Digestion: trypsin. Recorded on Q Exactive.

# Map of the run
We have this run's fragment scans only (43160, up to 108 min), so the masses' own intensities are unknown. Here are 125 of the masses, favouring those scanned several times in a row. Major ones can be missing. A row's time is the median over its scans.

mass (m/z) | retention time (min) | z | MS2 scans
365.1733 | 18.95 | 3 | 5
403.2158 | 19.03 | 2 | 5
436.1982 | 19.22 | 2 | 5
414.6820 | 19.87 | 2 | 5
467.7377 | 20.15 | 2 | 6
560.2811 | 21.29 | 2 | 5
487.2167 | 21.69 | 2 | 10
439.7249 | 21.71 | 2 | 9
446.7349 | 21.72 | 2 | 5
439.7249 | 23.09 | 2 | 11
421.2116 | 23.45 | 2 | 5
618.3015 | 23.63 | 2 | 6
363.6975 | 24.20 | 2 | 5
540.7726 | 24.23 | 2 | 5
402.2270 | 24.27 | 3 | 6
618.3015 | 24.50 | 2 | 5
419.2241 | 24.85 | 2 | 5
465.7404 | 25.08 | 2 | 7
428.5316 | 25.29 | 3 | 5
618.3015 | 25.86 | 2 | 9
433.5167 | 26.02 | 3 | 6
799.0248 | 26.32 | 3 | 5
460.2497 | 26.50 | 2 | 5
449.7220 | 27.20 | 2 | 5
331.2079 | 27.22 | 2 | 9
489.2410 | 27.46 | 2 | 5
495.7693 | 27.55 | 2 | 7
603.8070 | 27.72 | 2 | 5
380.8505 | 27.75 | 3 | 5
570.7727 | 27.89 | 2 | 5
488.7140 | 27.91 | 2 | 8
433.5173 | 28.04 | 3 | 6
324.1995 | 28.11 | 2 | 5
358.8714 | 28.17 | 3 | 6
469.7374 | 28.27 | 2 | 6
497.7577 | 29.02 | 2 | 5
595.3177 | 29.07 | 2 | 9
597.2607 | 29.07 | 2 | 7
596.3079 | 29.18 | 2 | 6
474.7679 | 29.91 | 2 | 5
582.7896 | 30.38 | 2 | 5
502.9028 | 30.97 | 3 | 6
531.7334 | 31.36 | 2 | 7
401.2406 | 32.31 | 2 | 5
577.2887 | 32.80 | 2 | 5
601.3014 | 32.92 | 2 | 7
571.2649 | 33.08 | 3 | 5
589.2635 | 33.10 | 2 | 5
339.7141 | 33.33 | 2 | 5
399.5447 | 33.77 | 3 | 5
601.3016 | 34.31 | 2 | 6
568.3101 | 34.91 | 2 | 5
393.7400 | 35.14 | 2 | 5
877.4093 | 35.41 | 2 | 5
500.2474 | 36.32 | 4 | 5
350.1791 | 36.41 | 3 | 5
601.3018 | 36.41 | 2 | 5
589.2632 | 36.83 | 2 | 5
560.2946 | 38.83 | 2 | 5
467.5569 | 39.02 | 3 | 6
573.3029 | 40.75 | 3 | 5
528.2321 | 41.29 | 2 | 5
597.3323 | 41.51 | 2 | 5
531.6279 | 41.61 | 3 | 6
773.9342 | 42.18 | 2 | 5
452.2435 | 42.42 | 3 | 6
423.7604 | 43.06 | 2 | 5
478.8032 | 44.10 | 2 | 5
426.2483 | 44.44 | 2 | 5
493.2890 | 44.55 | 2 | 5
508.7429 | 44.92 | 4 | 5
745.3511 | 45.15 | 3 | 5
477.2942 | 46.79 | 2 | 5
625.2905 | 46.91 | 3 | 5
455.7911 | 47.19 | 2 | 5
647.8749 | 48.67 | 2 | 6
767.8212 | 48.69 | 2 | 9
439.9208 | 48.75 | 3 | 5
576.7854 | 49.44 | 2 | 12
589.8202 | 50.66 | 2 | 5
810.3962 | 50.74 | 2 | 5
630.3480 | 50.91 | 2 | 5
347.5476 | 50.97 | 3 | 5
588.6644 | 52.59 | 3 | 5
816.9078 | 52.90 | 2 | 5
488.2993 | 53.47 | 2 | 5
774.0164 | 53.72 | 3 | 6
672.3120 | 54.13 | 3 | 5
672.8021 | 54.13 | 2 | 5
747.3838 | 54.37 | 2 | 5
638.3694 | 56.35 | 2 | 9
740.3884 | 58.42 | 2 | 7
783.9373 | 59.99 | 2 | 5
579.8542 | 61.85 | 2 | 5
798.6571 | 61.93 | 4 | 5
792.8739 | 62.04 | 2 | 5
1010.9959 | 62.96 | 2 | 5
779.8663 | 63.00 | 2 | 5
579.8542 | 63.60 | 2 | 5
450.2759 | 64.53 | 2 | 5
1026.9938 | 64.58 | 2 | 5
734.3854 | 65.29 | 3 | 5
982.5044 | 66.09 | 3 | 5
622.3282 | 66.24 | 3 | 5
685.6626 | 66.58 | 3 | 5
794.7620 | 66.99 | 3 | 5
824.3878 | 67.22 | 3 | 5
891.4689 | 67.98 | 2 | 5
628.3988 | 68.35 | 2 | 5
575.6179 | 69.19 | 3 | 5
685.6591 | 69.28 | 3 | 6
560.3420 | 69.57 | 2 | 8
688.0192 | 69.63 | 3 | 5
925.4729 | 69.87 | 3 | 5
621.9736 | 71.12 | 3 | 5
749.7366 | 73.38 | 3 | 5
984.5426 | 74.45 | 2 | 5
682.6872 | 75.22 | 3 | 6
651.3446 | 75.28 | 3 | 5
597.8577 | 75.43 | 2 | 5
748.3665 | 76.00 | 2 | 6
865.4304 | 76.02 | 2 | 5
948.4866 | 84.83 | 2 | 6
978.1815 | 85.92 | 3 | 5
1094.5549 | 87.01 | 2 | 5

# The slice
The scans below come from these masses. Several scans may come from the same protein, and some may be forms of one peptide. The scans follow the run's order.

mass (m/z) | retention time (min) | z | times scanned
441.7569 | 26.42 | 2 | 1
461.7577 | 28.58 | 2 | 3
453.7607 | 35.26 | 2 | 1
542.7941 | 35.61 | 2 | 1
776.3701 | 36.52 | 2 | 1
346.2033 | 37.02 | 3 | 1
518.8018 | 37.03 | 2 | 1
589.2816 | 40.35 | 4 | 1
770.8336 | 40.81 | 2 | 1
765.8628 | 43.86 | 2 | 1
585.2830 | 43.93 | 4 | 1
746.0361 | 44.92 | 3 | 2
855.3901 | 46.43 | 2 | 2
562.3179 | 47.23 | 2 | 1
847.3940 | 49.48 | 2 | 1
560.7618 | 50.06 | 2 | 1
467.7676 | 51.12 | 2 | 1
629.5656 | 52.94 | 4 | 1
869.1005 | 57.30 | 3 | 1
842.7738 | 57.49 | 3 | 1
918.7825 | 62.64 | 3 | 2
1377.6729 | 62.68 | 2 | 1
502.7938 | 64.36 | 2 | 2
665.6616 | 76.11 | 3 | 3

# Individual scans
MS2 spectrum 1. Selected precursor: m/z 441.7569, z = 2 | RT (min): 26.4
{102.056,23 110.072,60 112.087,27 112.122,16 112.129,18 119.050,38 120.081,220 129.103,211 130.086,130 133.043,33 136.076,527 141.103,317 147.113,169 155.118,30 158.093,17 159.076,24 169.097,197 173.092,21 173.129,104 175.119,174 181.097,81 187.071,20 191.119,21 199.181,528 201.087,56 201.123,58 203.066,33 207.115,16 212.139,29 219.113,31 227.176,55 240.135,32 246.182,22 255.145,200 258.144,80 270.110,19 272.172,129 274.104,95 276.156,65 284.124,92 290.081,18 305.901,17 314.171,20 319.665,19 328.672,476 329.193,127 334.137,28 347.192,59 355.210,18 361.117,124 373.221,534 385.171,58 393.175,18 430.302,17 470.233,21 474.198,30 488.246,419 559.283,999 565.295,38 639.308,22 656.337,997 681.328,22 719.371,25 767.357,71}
Suggested sequence: LIPADTPR [very strong, 99%]
Source protein: Protease 2 (ptrB, S5ZKZ4, Treponema pedis)
Ion assignments:
  559.283 y5
  656.337 y6
  373.221 y3
  199.181 a2
  328.672 y6(2+)
  488.246 y4
  141.103 internal PA-CO
  255.145 y2-NH3
  169.097 internal PA
  175.119 y1
  272.172 y2
  284.124 internal PAD
  385.171 internal PADT
  227.176 b2
  112.087 immonium R-NH3
  159.076 internal AD-CO
  639.308 y6-NH3
  470.233 y4-H2O
  187.071 internal AD
  319.665 y6-H2O(2+)
  355.210 y3-H2O
  158.093 y1-NH3

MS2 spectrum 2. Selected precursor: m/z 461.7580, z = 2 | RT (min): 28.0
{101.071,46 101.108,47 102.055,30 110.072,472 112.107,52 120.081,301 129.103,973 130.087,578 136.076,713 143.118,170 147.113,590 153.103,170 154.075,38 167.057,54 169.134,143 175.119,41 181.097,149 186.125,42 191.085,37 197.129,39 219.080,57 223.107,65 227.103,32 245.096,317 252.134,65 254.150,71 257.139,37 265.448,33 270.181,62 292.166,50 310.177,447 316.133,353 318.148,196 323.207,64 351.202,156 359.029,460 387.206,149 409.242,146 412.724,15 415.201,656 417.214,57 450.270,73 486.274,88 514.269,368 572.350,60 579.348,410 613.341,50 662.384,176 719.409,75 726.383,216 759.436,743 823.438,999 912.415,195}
Suggested sequence: VPM[Oxidation]AVVYK [very strong, 99%]
Source protein: Protease 2 (ptrB, S5ZKZ4, Treponema pedis)
Ion assignments:
  823.438 y7
  129.103 y1-H2O
  759.436 y7-CH4SO
  136.076 immonium Y
  415.201 b4
  147.113 y1
  130.087 y1-NH3
  310.177 y2
  579.348 y5
  514.269 b5
  316.133 internal PM[Oxidation]A
  245.096 internal PM[Oxidation]
  726.383 y6
  318.148 internal M[Oxidation]AV
  662.384 y6-CH4SO
  351.202 b4-CH4SO
  387.206 a4
  409.242 y3
  169.134 a2
  486.274 a5
  450.270 b5-CH4SO
  270.181 internal AVV
  219.080 internal M[Oxidation]A
  417.214 internal M[Oxidation]AVV
  613.341 b6
  292.166 y2-H2O
  101.108 immonium K
  197.129 b2
  191.085 internal M[Oxidation]A-CO

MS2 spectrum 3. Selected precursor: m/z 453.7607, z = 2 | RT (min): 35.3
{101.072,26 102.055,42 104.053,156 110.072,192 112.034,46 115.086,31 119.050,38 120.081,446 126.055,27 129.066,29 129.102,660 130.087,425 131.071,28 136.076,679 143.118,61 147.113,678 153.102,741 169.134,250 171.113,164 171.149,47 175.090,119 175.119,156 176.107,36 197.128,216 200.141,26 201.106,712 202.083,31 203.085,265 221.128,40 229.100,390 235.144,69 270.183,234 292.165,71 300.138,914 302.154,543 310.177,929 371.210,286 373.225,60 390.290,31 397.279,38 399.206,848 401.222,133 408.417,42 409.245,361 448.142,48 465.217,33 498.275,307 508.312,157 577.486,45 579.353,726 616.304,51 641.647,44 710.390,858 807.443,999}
Against scan 2, this peptide measures about 15.99 Da lighter. The peaks in common include scan 2's b2, y1, y2, y3 and y5. Shifted by that mass: that scan's b4 to 399.206, b5 to 498.275, y6 to 710.390, y7 to 807.443.
Suggested sequence: VPMAVVYK [very strong, 99%]
Source protein: Protease 2 (ptrB, S5ZKZ4, Treponema pedis)
Ion assignments:
  807.443 y7
  310.177 y2
  300.138 internal PMA
  710.390 y6
  399.206 b4
  579.353 y5
  201.106 internal PM-CO
  136.076 immonium Y
  147.113 y1
  129.102 y1-H2O
  302.154 internal MAV
  130.087 y1-NH3
  229.100 internal PM
  409.245 y3
  498.275 b5
  371.210 a4
  203.085 internal MA
  169.134 a2
  270.183 internal AVV
  197.128 b2
  171.113 internal AV
  508.312 y4
  104.053 immonium M
  401.222 internal MAVV
  175.090 internal MA-CO
  292.165 y2-H2O
  143.118 internal AV-CO

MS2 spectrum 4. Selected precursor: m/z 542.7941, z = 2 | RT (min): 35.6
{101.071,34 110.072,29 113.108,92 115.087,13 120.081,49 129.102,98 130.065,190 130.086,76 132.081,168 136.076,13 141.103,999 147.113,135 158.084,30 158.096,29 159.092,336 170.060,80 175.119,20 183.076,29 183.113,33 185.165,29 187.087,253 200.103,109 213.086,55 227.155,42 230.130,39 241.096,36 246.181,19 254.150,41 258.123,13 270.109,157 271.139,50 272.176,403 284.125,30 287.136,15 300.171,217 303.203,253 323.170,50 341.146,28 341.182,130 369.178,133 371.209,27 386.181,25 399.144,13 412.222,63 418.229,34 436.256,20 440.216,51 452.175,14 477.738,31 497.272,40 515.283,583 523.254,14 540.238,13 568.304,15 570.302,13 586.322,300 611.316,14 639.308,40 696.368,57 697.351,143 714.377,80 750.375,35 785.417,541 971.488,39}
Suggested sequence: LWAQAPDGVK [very strong, 99%]
Source protein: Protease 2 (ptrB, S5ZKZ4, Treponema pedis)
Ion assignments:
  515.283 y5
  785.417 y8
  272.176 a2
  159.092 immonium W
  586.322 y6
  303.203 y3
  300.171 b2
  270.109 internal PDG
  697.351 y7-NH3
  147.113 y1
  369.178 internal PDGV
  200.103 internal AQ
  129.102 y1-H2O
  714.377 y7
  130.086 y1-NH3
  696.368 y7-H2O
  213.086 internal PD
  271.139 internal AQA
  497.272 y5-H2O
  230.130 internal WA-CO
  971.488 y9
  418.229 y4
  101.071 immonium Q
  477.738 y9-NH3(2+)
  284.125 internal APD
  341.146 internal APDG
  371.209 b3
  386.181 internal WAQ
  246.181 y2
  568.304 y6-H2O
  258.123 internal WA
  570.302 b5

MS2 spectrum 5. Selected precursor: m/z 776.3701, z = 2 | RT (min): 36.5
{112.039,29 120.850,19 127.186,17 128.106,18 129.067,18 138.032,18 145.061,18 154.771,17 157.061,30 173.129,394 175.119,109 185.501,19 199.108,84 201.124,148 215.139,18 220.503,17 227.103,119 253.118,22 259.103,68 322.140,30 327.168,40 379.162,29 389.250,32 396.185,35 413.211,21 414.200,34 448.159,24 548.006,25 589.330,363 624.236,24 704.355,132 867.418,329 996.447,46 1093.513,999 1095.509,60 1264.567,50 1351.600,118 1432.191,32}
Suggested sequence: SLSGNPEYDAETIR [very strong, 99%]
Source protein: Protease 2 (ptrB, S5ZKZ4, Treponema pedis)
Ion assignments:
  1093.513 y9
  173.129 a2
  589.330 y5
  867.418 y7
  201.124 b2
  704.355 y6
  227.103 internal PE
  1351.600 y12
  175.119 y1
  199.108 internal PE-CO
  259.103 internal SGN
  1264.567 y11
  996.447 y8
  327.168 b4-H2O
  389.250 y3
  145.061 internal SG
  215.139 internal TI

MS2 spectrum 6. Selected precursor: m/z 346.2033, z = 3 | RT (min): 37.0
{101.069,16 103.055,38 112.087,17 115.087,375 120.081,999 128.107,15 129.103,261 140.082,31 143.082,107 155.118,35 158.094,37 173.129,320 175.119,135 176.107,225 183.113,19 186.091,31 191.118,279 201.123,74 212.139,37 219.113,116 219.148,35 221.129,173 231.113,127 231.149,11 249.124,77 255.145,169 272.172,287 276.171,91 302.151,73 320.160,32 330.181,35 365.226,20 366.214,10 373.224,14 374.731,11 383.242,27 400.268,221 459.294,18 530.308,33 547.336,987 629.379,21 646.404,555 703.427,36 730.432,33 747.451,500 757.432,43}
Suggested sequence: AAFTVFKPR [very strong, 99%]
Source protein: Protease 2 (ptrB, S5ZKZ4, Treponema pedis)
Ion assignments:
  120.081 immonium F
  547.336 y4
  646.404 y5
  747.451 y6
  115.087 a2
  173.129 internal TV-CO
  272.172 y2
  191.118 internal AF-CO
  400.268 y3
  221.129 internal FT-CO
  255.145 y2-NH3
  175.119 y1
  231.113 internal FT-H2O
  219.113 internal AF
  143.082 b2
  276.171 internal FK
  249.124 internal FT
  201.123 internal TV
  302.151 internal AFT-H2O
  158.094 y1-NH3
  730.432 y6-NH3
  530.308 y4-NH3
  320.160 internal AFT
  383.242 y3-NH3
  629.379 y5-NH3
  365.226 y6-H2O(2+)
  183.113 internal TV-H2O
  112.087 immonium R-NH3
  373.224 internal FKP

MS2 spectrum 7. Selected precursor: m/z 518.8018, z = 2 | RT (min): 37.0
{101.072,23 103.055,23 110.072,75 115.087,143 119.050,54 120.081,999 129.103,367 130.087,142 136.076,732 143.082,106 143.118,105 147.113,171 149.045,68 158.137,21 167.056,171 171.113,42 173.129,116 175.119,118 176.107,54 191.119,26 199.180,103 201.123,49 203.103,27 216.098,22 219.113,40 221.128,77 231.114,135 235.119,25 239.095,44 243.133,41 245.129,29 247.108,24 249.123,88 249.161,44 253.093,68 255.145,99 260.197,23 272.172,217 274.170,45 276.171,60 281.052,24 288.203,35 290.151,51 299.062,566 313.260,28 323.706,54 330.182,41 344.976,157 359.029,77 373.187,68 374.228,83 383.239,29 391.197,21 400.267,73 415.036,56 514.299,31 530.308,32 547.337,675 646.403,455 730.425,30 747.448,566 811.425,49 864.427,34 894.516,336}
The same neutral mass as scan 6, in a different charge state and at about the same time. The peaks in common include scan 6's b2, y1, y2, y3, y4, y5 and y6.
Suggested sequence: AAFTVFKPR [very strong, 99%]
Source protein: Protease 2 (ptrB, S5ZKZ4, Treponema pedis)
Ion assignments:
  120.081 immonium F
  547.337 y4
  747.448 y6
  646.403 y5
  894.516 y7
  272.172 y2
  115.087 a2
  231.114 internal FT-H2O
  175.119 y1
  173.129 internal TV-CO
  143.082 b2
  255.145 y2-NH3
  249.123 internal FT
  374.228 y6(2+)
  221.128 internal FT-CO
  400.267 y3
  373.187 b4-H2O
  276.171 internal FK
  323.706 y5(2+)
  290.151 b3
  201.123 internal TV
  274.170 y4(2+)
  219.113 internal AF
  530.308 y4-NH3
  730.425 y6-NH3
  383.239 y3-NH3
  191.119 internal AF-CO
  391.197 b4

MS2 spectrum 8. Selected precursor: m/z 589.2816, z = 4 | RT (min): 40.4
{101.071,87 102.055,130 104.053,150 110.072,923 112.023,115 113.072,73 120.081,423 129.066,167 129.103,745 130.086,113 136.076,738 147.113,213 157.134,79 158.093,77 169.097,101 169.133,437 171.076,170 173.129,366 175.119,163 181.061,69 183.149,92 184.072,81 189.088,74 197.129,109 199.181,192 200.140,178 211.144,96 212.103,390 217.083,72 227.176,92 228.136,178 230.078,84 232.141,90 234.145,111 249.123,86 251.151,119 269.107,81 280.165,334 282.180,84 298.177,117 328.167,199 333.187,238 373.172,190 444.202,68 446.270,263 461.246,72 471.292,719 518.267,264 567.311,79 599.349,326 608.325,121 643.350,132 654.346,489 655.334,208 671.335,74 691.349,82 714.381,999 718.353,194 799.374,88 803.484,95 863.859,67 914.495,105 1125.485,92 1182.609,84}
Suggested sequence: TDNNILILHMNM[Oxidation]ESGHGGATGR [weak, 55%]; else TDNNILILHM[Oxidation]NMESGHGGATGR [very weak, 35%]
These differ only in where the modification sits.
Source protein: Protease 2 (ptrB, S5ZKZ4, Treponema pedis)
Ion assignments (first sequence):
  110.072 immonium H
  518.267 y6
  333.187 y3
  655.334 y7
  328.167 y7(2+)
  175.119 y1
  104.053 immonium M
  102.055 immonium E
  232.141 y2
  799.374 y9
  158.093 y1-NH3
  189.088 a2
  671.335 b6
  217.083 b2
  461.246 y5

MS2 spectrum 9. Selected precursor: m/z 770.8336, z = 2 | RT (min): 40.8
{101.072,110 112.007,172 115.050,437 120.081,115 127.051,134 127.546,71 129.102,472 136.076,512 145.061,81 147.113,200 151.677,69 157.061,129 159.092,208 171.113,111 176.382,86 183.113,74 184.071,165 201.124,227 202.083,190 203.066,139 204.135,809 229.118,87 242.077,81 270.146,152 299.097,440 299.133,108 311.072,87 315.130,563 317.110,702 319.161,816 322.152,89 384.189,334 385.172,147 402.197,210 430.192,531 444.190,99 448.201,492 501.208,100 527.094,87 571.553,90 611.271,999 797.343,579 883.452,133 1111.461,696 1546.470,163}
Suggested sequence: GGSDLGEQWYEDGK [very strong, 99%]
Source protein: Protease 2 (ptrB, S5ZKZ4, Treponema pedis)
Ion assignments:
  611.271 y5
  319.161 y3
  204.135 y2
  317.110 b4
  1111.461 y9
  797.343 y6
  315.130 internal GEQ
  430.192 b5
  136.076 immonium Y
  448.201 y4
  129.102 y1-H2O
  299.097 b4-H2O
  115.050 b2
  201.124 internal DL-CO
  402.197 a5
  159.092 immonium W
  147.113 y1
  202.083 b3
  184.071 b3-H2O
  203.066 internal SD
  127.051 internal GS-H2O
  171.113 internal LG
  101.072 immonium Q
  501.208 internal GEQW
  444.190 internal EQW
  229.118 internal DL
  145.061 internal GS

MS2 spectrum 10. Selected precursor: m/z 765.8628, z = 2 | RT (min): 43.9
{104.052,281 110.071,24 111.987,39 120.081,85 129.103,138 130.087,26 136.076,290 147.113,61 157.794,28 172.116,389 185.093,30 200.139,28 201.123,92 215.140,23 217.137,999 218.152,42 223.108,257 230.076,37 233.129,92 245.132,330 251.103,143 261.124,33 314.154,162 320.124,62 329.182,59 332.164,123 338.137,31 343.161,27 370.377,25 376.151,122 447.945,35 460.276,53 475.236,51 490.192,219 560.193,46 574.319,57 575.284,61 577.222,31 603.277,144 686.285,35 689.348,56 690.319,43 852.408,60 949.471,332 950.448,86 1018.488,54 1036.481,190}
Suggested sequence: MLSYSPYDNIEAK [very strong, 99%]
Source protein: Protease 2 (ptrB, S5ZKZ4, Treponema pedis)
Ion assignments:
  217.137 a2
  949.471 y8
  245.132 b2
  136.076 immonium Y
  104.052 immonium M
  223.108 internal SY-CO
  490.192 internal PYDN
  1036.481 y9
  314.154 b3-H2O
  603.277 internal PYDNI
  251.103 internal SY
  129.103 y1-H2O
  332.164 b3
  376.151 internal PYD
  201.123 y2-NH3
  233.129 internal PY-CO
  320.124 internal SYS-H2O
  147.113 y1
  852.408 y7
  329.182 y3-H2O
  574.319 y5
  689.348 y6
  1018.488 y9-H2O
  460.276 y4
  475.236 y8(2+)
  218.152 y2
  230.076 internal DN
  261.124 internal PY
  338.137 internal SYS
  185.093 internal SP
  200.139 y2-H2O
  343.161 internal DNI
  130.087 y1-NH3

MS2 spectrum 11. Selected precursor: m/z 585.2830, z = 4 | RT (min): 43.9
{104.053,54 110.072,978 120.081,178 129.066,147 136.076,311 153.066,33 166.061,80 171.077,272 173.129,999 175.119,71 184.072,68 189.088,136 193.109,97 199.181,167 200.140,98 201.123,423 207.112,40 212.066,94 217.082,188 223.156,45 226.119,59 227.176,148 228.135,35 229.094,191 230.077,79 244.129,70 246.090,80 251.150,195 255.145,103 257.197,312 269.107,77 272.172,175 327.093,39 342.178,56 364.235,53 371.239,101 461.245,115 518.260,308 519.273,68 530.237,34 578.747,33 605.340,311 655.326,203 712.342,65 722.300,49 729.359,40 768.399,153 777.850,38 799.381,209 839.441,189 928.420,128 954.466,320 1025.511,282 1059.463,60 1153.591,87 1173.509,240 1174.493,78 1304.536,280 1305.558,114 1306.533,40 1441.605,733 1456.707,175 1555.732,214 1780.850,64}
Suggested sequence: TDNNILILHMNMESGHGGATGR [very strong, 99%]
Source protein: Protease 2 (ptrB, S5ZKZ4, Treponema pedis)
Ion assignments:
  110.072 immonium H
  1441.605 y14
  518.260 y6
  1304.536 y13
  1173.509 y12
  799.381 y9
  655.326 y7
  217.082 b2
  189.088 a2
  928.420 y10
  461.245 y5
  175.119 y1
  712.342 y8
  1780.850 y17
  1059.463 y11
  342.178 internal NNI
  104.053 immonium M
  364.235 internal ILH
  777.850 y15(2+)
  530.237 y11(2+)
  578.747 y12-NH3(2+)
Likely interfering peptide: SLVTSDKADAYSFVPR/3 at m/z 585.97, with b2 201.123, y2 272.172, y3 371.239, y5 605.340, y6 768.399, y7 839.441, y8 954.466, y13 1456.707

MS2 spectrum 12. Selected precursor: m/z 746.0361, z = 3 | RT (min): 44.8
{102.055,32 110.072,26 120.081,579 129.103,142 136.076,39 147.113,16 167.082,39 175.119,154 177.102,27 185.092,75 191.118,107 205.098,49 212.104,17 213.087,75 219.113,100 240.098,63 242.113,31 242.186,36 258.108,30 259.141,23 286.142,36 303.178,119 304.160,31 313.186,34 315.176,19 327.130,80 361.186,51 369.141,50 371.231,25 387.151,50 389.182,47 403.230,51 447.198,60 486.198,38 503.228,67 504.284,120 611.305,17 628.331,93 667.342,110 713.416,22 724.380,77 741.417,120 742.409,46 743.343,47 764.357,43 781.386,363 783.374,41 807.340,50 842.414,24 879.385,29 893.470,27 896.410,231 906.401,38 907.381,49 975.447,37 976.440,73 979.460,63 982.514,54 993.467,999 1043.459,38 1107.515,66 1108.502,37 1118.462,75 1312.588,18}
Suggested sequence: LKEQEIPSGFNPDNYTVER [very strong, 98%]
Source protein: Protease 2 (ptrB, S5ZKZ4, Treponema pedis)
Ion assignments:
  993.467 y8
  120.081 immonium F
  781.386 y6
  896.410 y7
  175.119 y1
  741.417 b6
  504.284 y4
  667.342 y5
  628.331 b5
  327.130 internal NPD
  724.380 b6-NH3
  185.092 internal PS
  213.087 internal PD
  976.440 y8-NH3
  503.228 internal PSGFN
  1107.515 y9
  240.098 internal EQ-H2O
  982.514 b9
  403.230 y3
  387.151 internal EQE
  369.141 internal EQE-H2O
  205.098 internal GF
  389.182 internal PSGF
  764.357 y6-NH3
  136.076 immonium Y
  167.082 internal PS-H2O
  975.447 y8-H2O
  242.186 b2
  102.055 immonium E
  242.113 internal PSG
  304.160 y2
  258.108 internal EQ
  879.385 y7-NH3
  177.102 internal GF-CO
  371.231 b3
  713.416 a6
  611.305 b5-NH3
  212.104 internal NP

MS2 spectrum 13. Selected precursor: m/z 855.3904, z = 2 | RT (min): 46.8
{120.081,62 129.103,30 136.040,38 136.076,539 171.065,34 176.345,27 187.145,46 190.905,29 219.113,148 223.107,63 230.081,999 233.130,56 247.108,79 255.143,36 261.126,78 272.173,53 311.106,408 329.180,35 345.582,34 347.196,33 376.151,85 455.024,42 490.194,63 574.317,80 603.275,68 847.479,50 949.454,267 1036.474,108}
Relative to scan 10, this peptide measures about 179.06 Da heavier. Shared peaks include scan 10's y5, y8 and y9.
Suggested sequence: YM[Oxidation]LSYSPYDNIEAK [strong, 90%]
Source protein: Protease 2 (ptrB, S5ZKZ4, Treponema pedis)
Ion assignments:
  136.076 immonium Y
  311.106 b2
  949.454 y8
  1036.474 y9
  376.151 internal PYD
  574.317 y5
  247.108 b2-CH4SO
  261.126 internal M[Oxidation]L
  603.275 internal PYDNI
  490.194 internal PYDN
  233.130 internal M[Oxidation]L-CO
  329.180 y3-H2O
  347.196 y3
  129.103 y1-H2O

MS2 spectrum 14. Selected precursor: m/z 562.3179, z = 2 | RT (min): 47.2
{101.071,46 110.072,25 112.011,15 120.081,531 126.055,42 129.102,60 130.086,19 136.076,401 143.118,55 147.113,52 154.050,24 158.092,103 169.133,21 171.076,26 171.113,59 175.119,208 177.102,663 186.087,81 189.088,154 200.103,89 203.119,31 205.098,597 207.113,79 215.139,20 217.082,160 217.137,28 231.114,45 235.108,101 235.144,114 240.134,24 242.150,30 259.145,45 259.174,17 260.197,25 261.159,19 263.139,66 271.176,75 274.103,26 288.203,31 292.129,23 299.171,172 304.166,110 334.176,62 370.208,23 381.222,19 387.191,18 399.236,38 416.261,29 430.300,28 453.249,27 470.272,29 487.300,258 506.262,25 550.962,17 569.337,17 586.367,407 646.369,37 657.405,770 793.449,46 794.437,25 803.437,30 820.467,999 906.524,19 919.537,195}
Suggested sequence: GFVYAVAQIR [very strong, 99%]
Source protein: Protease 2 (ptrB, S5ZKZ4, Treponema pedis)
Ion assignments:
  820.467 y7
  657.405 y6
  177.102 a2
  205.098 b2
  120.081 immonium F
  586.367 y5
  136.076 immonium Y
  487.300 y4
  175.119 y1
  919.537 y8
  299.171 internal VAQ
  235.144 internal VY-CO
  304.166 b3
  158.092 y1-NH3
  235.108 internal YA
  200.103 internal AQ
  207.113 internal YA-CO
  271.176 y2-NH3
  263.139 internal VY
  334.176 internal VYA
  171.113 internal AV
  143.118 internal AV-CO
  101.071 immonium Q
  399.236 y3-NH3
  288.203 y2
  242.150 internal QI
  803.437 y7-NH3
  470.272 y4-NH3
  416.261 y3
  370.208 internal AVAQ
  569.337 y5-NH3

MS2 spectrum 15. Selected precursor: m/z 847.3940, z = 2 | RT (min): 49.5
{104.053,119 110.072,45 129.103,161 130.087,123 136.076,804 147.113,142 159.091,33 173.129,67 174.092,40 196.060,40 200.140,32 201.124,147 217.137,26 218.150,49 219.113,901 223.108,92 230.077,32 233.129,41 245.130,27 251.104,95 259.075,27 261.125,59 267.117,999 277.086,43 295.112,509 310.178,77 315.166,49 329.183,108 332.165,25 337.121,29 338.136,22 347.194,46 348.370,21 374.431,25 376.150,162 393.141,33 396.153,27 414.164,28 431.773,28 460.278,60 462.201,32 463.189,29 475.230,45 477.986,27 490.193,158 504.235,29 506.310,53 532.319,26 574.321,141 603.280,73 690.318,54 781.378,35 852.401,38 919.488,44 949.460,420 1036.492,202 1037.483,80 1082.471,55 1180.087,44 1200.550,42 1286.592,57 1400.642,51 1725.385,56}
Compared with scan 13, this peptide measures about 15.99 Da lighter. Shared peaks include scan 13's y3, y5, y8 and y9. Shifted by that mass: that scan's b2 to 295.112.
Suggested sequence: YMLSYSPYDNIEAK [very strong, 99%]
Source protein: Protease 2 (ptrB, S5ZKZ4, Treponema pedis)
Ion assignments:
  267.117 a2
  136.076 immonium Y
  295.112 b2
  949.460 y8
  1036.492 y9
  376.150 internal PYD
  129.103 y1-H2O
  490.193 internal PYDN
  201.124 y2-NH3
  147.113 y1
  574.321 y5
  130.087 y1-NH3
  104.053 immonium M
  329.183 y3-H2O
  251.104 internal SY
  223.108 internal SY-CO
  603.280 internal PYDNI
  460.278 y4
  261.125 internal PY
  1286.592 y11
  218.150 y2
  347.194 y3
  475.230 y8(2+)
  233.129 internal PY-CO
  852.401 y7
  393.141 internal YDN
  230.077 internal DN
  200.140 y2-H2O
  245.130 internal ML
  217.137 internal ML-CO
  332.165 internal MLS
  338.136 internal SYS

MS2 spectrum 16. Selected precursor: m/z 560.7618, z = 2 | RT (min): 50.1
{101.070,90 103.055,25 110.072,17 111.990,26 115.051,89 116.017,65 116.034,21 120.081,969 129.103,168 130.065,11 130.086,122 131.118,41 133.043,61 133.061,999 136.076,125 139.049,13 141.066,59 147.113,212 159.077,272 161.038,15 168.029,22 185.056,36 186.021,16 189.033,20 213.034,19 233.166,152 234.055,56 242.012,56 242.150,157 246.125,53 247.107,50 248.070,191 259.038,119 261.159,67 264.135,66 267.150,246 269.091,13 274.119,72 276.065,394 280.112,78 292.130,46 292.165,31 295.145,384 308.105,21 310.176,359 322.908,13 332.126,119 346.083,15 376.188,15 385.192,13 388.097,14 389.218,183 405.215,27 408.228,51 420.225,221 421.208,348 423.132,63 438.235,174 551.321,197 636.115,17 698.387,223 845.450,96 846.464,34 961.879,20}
Suggested sequence: DC[Carbamidomethyl]FFIQYK [very strong, 99%]
Source protein: Protease 2 (ptrB, S5ZKZ4, Treponema pedis)
Ion assignments:
  120.081 immonium F
  276.065 b2
  295.145 internal FF
  310.176 y2
  421.208 y3-NH3
  267.150 internal FF-CO
  698.387 y5
  420.225 y3-H2O
  147.113 y1
  551.321 y4
  248.070 a2
  389.218 internal FIQ
  438.235 y3
  129.103 y1-H2O
  242.150 internal IQ
  233.166 internal FI-CO
  136.076 immonium Y
  130.086 y1-NH3
  845.450 y6
  101.070 immonium Q
  280.112 internal C[Carbamidomethyl]F-CO
  261.159 internal FI
  264.135 internal QY-CO
  423.132 b3
  133.043 immonium C(cam)
  408.228 internal FFI
  292.130 internal QY
  292.165 y2-H2O
  405.215 internal IQY
  308.105 internal C[Carbamidomethyl]F

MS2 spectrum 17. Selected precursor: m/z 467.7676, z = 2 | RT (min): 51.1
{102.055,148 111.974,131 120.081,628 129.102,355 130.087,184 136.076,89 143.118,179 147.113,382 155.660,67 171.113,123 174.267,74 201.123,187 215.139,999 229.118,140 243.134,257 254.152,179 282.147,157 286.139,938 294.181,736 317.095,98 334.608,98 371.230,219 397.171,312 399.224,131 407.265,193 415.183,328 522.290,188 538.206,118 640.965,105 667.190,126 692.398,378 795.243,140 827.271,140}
Suggested sequence: IEGIDIFK [very strong, 99%]
Source protein: Protease 2 (ptrB, S5ZKZ4, Treponema pedis)
Ion assignments:
  215.139 a2
  286.139 internal GID
  294.181 y2
  120.081 immonium F
  147.113 y1
  692.398 y6
  129.102 y1-H2O
  415.183 internal EGID
  243.134 b2
  407.265 y3
  522.290 y4
  201.123 internal ID-CO
  130.087 y1-NH3
  143.118 internal GI-CO
  282.147 b3-H2O
  102.055 immonium E
  229.118 internal ID
  399.224 internal GIDI
  171.113 internal GI

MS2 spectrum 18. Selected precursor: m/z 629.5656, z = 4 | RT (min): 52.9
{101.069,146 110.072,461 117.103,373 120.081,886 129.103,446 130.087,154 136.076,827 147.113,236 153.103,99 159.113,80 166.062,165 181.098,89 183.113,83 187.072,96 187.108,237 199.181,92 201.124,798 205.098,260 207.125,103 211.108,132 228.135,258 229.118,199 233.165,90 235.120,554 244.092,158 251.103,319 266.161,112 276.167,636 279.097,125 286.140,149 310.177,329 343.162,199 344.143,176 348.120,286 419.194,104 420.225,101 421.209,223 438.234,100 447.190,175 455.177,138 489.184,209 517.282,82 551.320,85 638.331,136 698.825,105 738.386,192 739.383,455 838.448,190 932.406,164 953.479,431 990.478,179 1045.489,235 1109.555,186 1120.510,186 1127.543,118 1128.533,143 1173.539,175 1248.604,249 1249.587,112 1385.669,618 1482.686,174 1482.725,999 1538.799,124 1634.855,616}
Compared with scan 16, the neutral mass is about 1394.72 Da heavier. The peaks in common include that scan's y1, y2, y3 and y4.
Suggested sequence: VQDIDYSVIPHKDC[Carbamidomethyl]FFIQYK [very strong, 99%]
Source protein: Protease 2 (ptrB, S5ZKZ4, Treponema pedis)
Ion assignments:
  1482.725 y11
  120.081 immonium F
  136.076 immonium Y
  201.124 internal DI-CO
  1385.669 y10
  235.120 internal PH
  110.072 immonium H
  129.103 y1-H2O
  310.177 y2
  251.103 internal YS
  228.135 b2
  1248.604 y9
  187.108 internal SV
  147.113 y1
  421.209 y3-NH3
  343.162 b3
  229.118 internal DI
  1120.510 y8
  344.143 internal DID
  244.092 internal QD
  130.087 y1-NH3
  455.177 internal C[Carbamidomethyl]FF
  211.108 b2-NH3
  279.097 internal DY
  266.161 internal HK
  207.125 internal PH-CO
  420.225 y3-H2O
  438.234 y3
  551.320 y4
  159.113 internal SV-CO

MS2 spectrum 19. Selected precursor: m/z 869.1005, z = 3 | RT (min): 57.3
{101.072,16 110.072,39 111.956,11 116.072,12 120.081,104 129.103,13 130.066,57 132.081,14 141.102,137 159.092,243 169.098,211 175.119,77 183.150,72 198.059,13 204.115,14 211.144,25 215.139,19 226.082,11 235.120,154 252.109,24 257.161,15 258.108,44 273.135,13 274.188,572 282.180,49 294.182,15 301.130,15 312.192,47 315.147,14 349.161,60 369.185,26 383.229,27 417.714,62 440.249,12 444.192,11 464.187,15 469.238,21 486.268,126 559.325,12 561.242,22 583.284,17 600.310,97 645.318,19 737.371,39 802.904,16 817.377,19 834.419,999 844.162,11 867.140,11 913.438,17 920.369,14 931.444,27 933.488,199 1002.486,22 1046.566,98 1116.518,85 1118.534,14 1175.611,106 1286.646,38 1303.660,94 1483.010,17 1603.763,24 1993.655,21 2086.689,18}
Suggested sequence: APLTGFENTANWQEIVPHNPDVR [very strong, 99%]
Source protein: Protease 2 (ptrB, S5ZKZ4, Treponema pedis)
Ion assignments:
  834.419 y7
  274.188 y2
  159.092 immonium W
  169.098 b2
  933.488 y8
  235.120 y4-NH3(2+)
  141.102 a2
  486.268 y4
  1175.611 y10
  120.081 immonium F
  1046.566 y9
  600.310 y5
  1303.660 y11
  1116.518 b11
  175.119 y1
  183.150 internal PL-CO
  417.714 y7(2+)
  349.161 internal PHN
  282.180 b3
  312.192 internal PLT
  258.108 internal QE
  737.371 y6
  110.072 immonium H
  1286.646 y11-NH3
  383.229 b4
  931.444 b9
  369.185 y6(2+)
  211.144 internal PL
  252.109 internal HN
  561.242 internal PHNPD
  1002.486 b10
  469.238 y4-NH3
  215.139 internal LT
  645.318 internal PLTGFE
  583.284 y5-NH3
  913.438 b9-H2O
  101.072 immonium Q
  464.187 internal HNPD
  301.130 internal NW
  257.161 y2-NH3
  294.182 internal PLT-H2O
  315.147 internal WQ
  273.135 internal NW-CO
  440.249 b5

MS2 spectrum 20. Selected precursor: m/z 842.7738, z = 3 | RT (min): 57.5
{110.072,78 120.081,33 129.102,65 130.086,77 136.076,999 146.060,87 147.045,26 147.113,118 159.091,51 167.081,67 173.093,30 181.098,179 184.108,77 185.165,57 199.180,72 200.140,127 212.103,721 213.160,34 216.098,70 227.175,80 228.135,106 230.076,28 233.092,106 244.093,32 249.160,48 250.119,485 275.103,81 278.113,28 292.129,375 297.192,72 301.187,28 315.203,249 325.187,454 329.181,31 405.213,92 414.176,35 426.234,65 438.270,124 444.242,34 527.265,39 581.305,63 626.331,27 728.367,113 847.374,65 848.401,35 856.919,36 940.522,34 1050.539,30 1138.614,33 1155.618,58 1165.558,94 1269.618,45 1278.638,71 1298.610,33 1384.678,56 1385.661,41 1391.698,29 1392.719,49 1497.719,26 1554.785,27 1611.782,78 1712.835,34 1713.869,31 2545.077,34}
Suggested sequence: NYPNILVTGGINDSQVLFHEPAK [very strong, 99%]
Source protein: Protease 2 (ptrB, S5ZKZ4, Treponema pedis)
Ion assignments:
  136.076 immonium Y
  250.119 a2
  325.187 internal PNI
  315.203 y3
  200.140 y2-H2O
  438.270 internal PNIL
  147.113 y1
  728.367 y6
  228.135 internal GGI
  110.072 immonium H
  1611.782 y15
  130.086 y1-NH3
  297.192 y3-H2O
  216.098 internal TGG
  129.102 y1-H2O
  426.234 y4-H2O
  581.305 y5
  1155.618 y10
  1384.678 y12
  856.919 y16(2+)
  414.176 internal FHE
  444.242 y4
  940.522 y8
  1712.835 y16
  120.081 immonium F
  329.181 internal TGGI
  278.113 b2
  1554.785 y14

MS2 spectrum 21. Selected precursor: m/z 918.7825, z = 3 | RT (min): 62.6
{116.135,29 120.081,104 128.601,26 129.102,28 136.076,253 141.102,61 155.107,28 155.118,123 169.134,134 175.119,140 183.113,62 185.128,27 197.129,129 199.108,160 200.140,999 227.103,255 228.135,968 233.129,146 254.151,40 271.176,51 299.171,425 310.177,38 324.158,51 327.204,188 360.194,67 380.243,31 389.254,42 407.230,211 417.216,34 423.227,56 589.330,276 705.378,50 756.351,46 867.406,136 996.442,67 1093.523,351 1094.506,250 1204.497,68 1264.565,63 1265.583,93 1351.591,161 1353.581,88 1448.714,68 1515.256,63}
Compared with scan 5, this peptide measures about 1202.60 Da heavier. Shared peaks include scan 5's y1, y3, y5, y7, y9, y11 and y12.
Suggested sequence: NIAFPEPVYTASLSGNPEYDAETIR [strong, 90%]
Source protein: Protease 2 (ptrB, S5ZKZ4, Treponema pedis)
Ion assignments:
  200.140 a2
  228.135 b2
  299.171 b3
  1093.523 y9
  589.330 y5
  227.103 internal PE
  136.076 immonium Y
  1351.591 y12
  199.108 internal PE-CO
  175.119 y1
  867.406 y7
  169.134 internal PV-CO
  197.129 internal PV
  120.081 immonium F
  360.194 internal PVY
  1264.565 y11
  423.227 internal PEPV
  324.158 internal PEP
  271.176 a3
  389.254 y3
  185.128 internal IA

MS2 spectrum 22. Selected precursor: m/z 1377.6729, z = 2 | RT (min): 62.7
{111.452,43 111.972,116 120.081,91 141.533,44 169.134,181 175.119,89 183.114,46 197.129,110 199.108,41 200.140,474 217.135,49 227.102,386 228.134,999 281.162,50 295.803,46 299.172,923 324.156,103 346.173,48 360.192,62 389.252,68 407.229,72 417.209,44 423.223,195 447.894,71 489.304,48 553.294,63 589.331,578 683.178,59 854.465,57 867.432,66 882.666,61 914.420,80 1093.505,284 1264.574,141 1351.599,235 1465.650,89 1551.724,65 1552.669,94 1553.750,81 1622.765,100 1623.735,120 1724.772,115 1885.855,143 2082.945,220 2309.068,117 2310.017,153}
Same neutral mass as scan 21, at another charge and at about the same time. The peaks in common include scan 21's b2, b3, y1, y3, y5, y9, y11 and y12.
Suggested sequence: NIAFPEPVYTASLSGNPEYDAETIR [very strong, 99%]
Source protein: Protease 2 (ptrB, S5ZKZ4, Treponema pedis)
Ion assignments:
  228.134 b2
  299.172 b3
  589.331 y5
  200.140 a2
  227.102 internal PE
  1093.505 y9
  1351.599 y12
  423.223 internal PEPV
  169.134 internal PV-CO
  1264.574 y11
  2309.068 y21
  197.129 internal PV
  324.156 internal PEP
  1622.765 y15
  120.081 immonium F
  175.119 y1
  389.252 y3
  867.432 y7
  1551.724 y14
  360.192 internal PVY
  281.162 b3-H2O
  199.108 internal PE-CO

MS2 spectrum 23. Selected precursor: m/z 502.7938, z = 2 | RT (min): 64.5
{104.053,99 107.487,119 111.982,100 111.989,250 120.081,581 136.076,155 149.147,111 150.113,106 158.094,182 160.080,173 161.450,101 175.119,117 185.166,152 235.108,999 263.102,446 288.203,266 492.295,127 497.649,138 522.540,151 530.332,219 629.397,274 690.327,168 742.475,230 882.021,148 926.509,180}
Suggested sequence: DFLVLELR [very strong, 98%]
Source protein: Protease 2 (ptrB, S5ZKZ4, Treponema pedis)
Ion assignments:
  235.108 a2
  120.081 immonium F
  263.102 b2
  629.397 y5
  288.203 y2
  742.475 y6
  530.332 y4
  158.094 y1-NH3
  175.119 y1

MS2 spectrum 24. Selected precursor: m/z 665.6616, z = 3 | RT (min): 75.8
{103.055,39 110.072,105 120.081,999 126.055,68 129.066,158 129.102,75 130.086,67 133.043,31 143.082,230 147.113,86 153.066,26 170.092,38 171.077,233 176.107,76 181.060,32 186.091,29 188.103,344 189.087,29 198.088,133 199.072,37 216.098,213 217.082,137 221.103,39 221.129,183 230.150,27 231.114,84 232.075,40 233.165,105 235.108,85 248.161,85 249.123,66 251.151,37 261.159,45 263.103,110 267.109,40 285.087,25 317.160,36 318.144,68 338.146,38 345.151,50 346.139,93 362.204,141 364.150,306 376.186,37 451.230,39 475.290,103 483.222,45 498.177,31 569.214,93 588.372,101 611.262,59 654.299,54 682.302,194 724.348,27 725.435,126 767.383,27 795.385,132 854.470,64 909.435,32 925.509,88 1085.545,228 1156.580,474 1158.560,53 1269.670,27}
Suggested sequence: NTFTDFIAC[Carbamidomethyl]AEHLINTK [very strong, 99%]
Source protein: Protease 2 (ptrB, S5ZKZ4, Treponema pedis)
Ion assignments:
  120.081 immonium F
  1156.580 y10
  188.103 a2
  364.150 internal FTD
  1085.545 y9
  216.098 b2
  221.129 internal TF-CO
  362.204 y3
  217.082 internal TD
  198.088 b2-H2O
  725.435 y6
  263.103 internal DF
  233.165 internal FI-CO
  110.072 immonium H
  475.290 y4
  588.372 y5
  346.139 b3-NH3
  925.509 y8
  147.113 y1
  248.161 y2
  235.108 internal DF-CO
  231.114 internal TF-H2O
  129.102 y1-H2O
  130.086 y1-NH3
  249.123 internal TF
  854.470 y7
  261.159 internal FI
  267.109 internal EH
  232.075 internal AC[Carbamidomethyl]
  451.230 internal AEHL
  338.146 internal AEH
  376.186 internal DFI
  251.151 internal HL
  199.072 b2-NH3
  133.043 immonium C(cam)
  498.177 internal C[Carbamidomethyl]AEH
  189.087 internal TD-CO
  1269.670 y11
  230.150 y2-H2O

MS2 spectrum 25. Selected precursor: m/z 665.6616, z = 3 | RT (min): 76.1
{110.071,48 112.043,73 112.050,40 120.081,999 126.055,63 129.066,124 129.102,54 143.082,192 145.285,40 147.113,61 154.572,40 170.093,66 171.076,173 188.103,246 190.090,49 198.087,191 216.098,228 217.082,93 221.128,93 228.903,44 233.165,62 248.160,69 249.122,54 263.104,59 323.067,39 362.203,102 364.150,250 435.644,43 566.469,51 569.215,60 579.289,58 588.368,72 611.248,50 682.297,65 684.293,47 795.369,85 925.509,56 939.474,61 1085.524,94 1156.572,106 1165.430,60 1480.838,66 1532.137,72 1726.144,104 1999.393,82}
The same precursor as scan 24 and at about the same time. Recurring here: scan 24's b2, y1, y2, y3, y5, y8 and y10.
Suggested sequence: NTFTDFIAC[Carbamidomethyl]AEHLINTK [very strong, 99%]
Source protein: Protease 2 (ptrB, S5ZKZ4, Treponema pedis)
Ion assignments:
  120.081 immonium F
  364.150 internal FTD
  188.103 a2
  216.098 b2
  198.087 b2-H2O
  1156.572 y10
  362.203 y3
  217.082 internal TD
  221.128 internal TF-CO
  588.368 y5
  248.160 y2
  147.113 y1
  263.104 internal DF
  925.509 y8
  129.102 y1-H2O
  249.122 internal TF
  110.071 immonium H

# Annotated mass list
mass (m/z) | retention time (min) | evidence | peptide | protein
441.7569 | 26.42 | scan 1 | LIPADTPR | ptrB
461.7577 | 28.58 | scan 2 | VPM[Oxidation]AVVYK | ptrB
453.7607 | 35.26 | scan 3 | VPMAVVYK | ptrB
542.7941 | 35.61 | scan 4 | LWAQAPDGVK | ptrB
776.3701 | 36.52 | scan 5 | SLSGNPEYDAETIR | ptrB
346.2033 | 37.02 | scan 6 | AAFTVFKPR | ptrB
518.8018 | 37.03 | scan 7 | AAFTVFKPR | ptrB
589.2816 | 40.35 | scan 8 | TDNNILILHMNM[Oxidation]ESGHGGATGR (site uncertain) | ptrB
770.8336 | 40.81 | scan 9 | GGSDLGEQWYEDGK | ptrB
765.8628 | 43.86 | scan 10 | MLSYSPYDNIEAK | ptrB
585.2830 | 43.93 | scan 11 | TDNNILILHMNMESGHGGATGR | ptrB
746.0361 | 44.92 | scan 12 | LKEQEIPSGFNPDNYTVER | ptrB
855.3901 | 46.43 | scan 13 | YM[Oxidation]LSYSPYDNIEAK | ptrB
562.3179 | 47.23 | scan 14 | GFVYAVAQIR | ptrB
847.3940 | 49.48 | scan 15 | YMLSYSPYDNIEAK | ptrB
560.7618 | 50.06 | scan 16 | DC[Carbamidomethyl]FFIQYK | ptrB
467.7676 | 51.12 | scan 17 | IEGIDIFK | ptrB
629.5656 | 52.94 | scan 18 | VQDIDYSVIPHKDC[Carbamidomethyl]FFIQYK | ptrB
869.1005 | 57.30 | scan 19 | APLTGFENTANWQEIVPHNPDVR | ptrB
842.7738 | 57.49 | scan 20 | NYPNILVTGGINDSQVLFHEPAK | ptrB
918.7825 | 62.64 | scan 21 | NIAFPEPVYTASLSGNPEYDAETIR | ptrB
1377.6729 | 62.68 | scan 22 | NIAFPEPVYTASLSGNPEYDAETIR | ptrB
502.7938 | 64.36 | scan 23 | DFLVLELR | ptrB
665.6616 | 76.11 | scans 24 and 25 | NTFTDFIAC[Carbamidomethyl]AEHLINTK | ptrB

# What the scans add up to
- Scans 1, 2, 3, 4, 5, 6, 7, 8, 9, 10, 11, 12, 13, 14, 15, 16, 17, 18, 19, 20, 21, 22, 23, 24 and 25: 19 peptides of Protease 2 (ptrB, S5ZKZ4, Treponema pedis). These scans cover residues 285-321, 333-371, 390-414, 439-475, 513-536, 542-558, 630-666 and 676-697 of its 715 residues.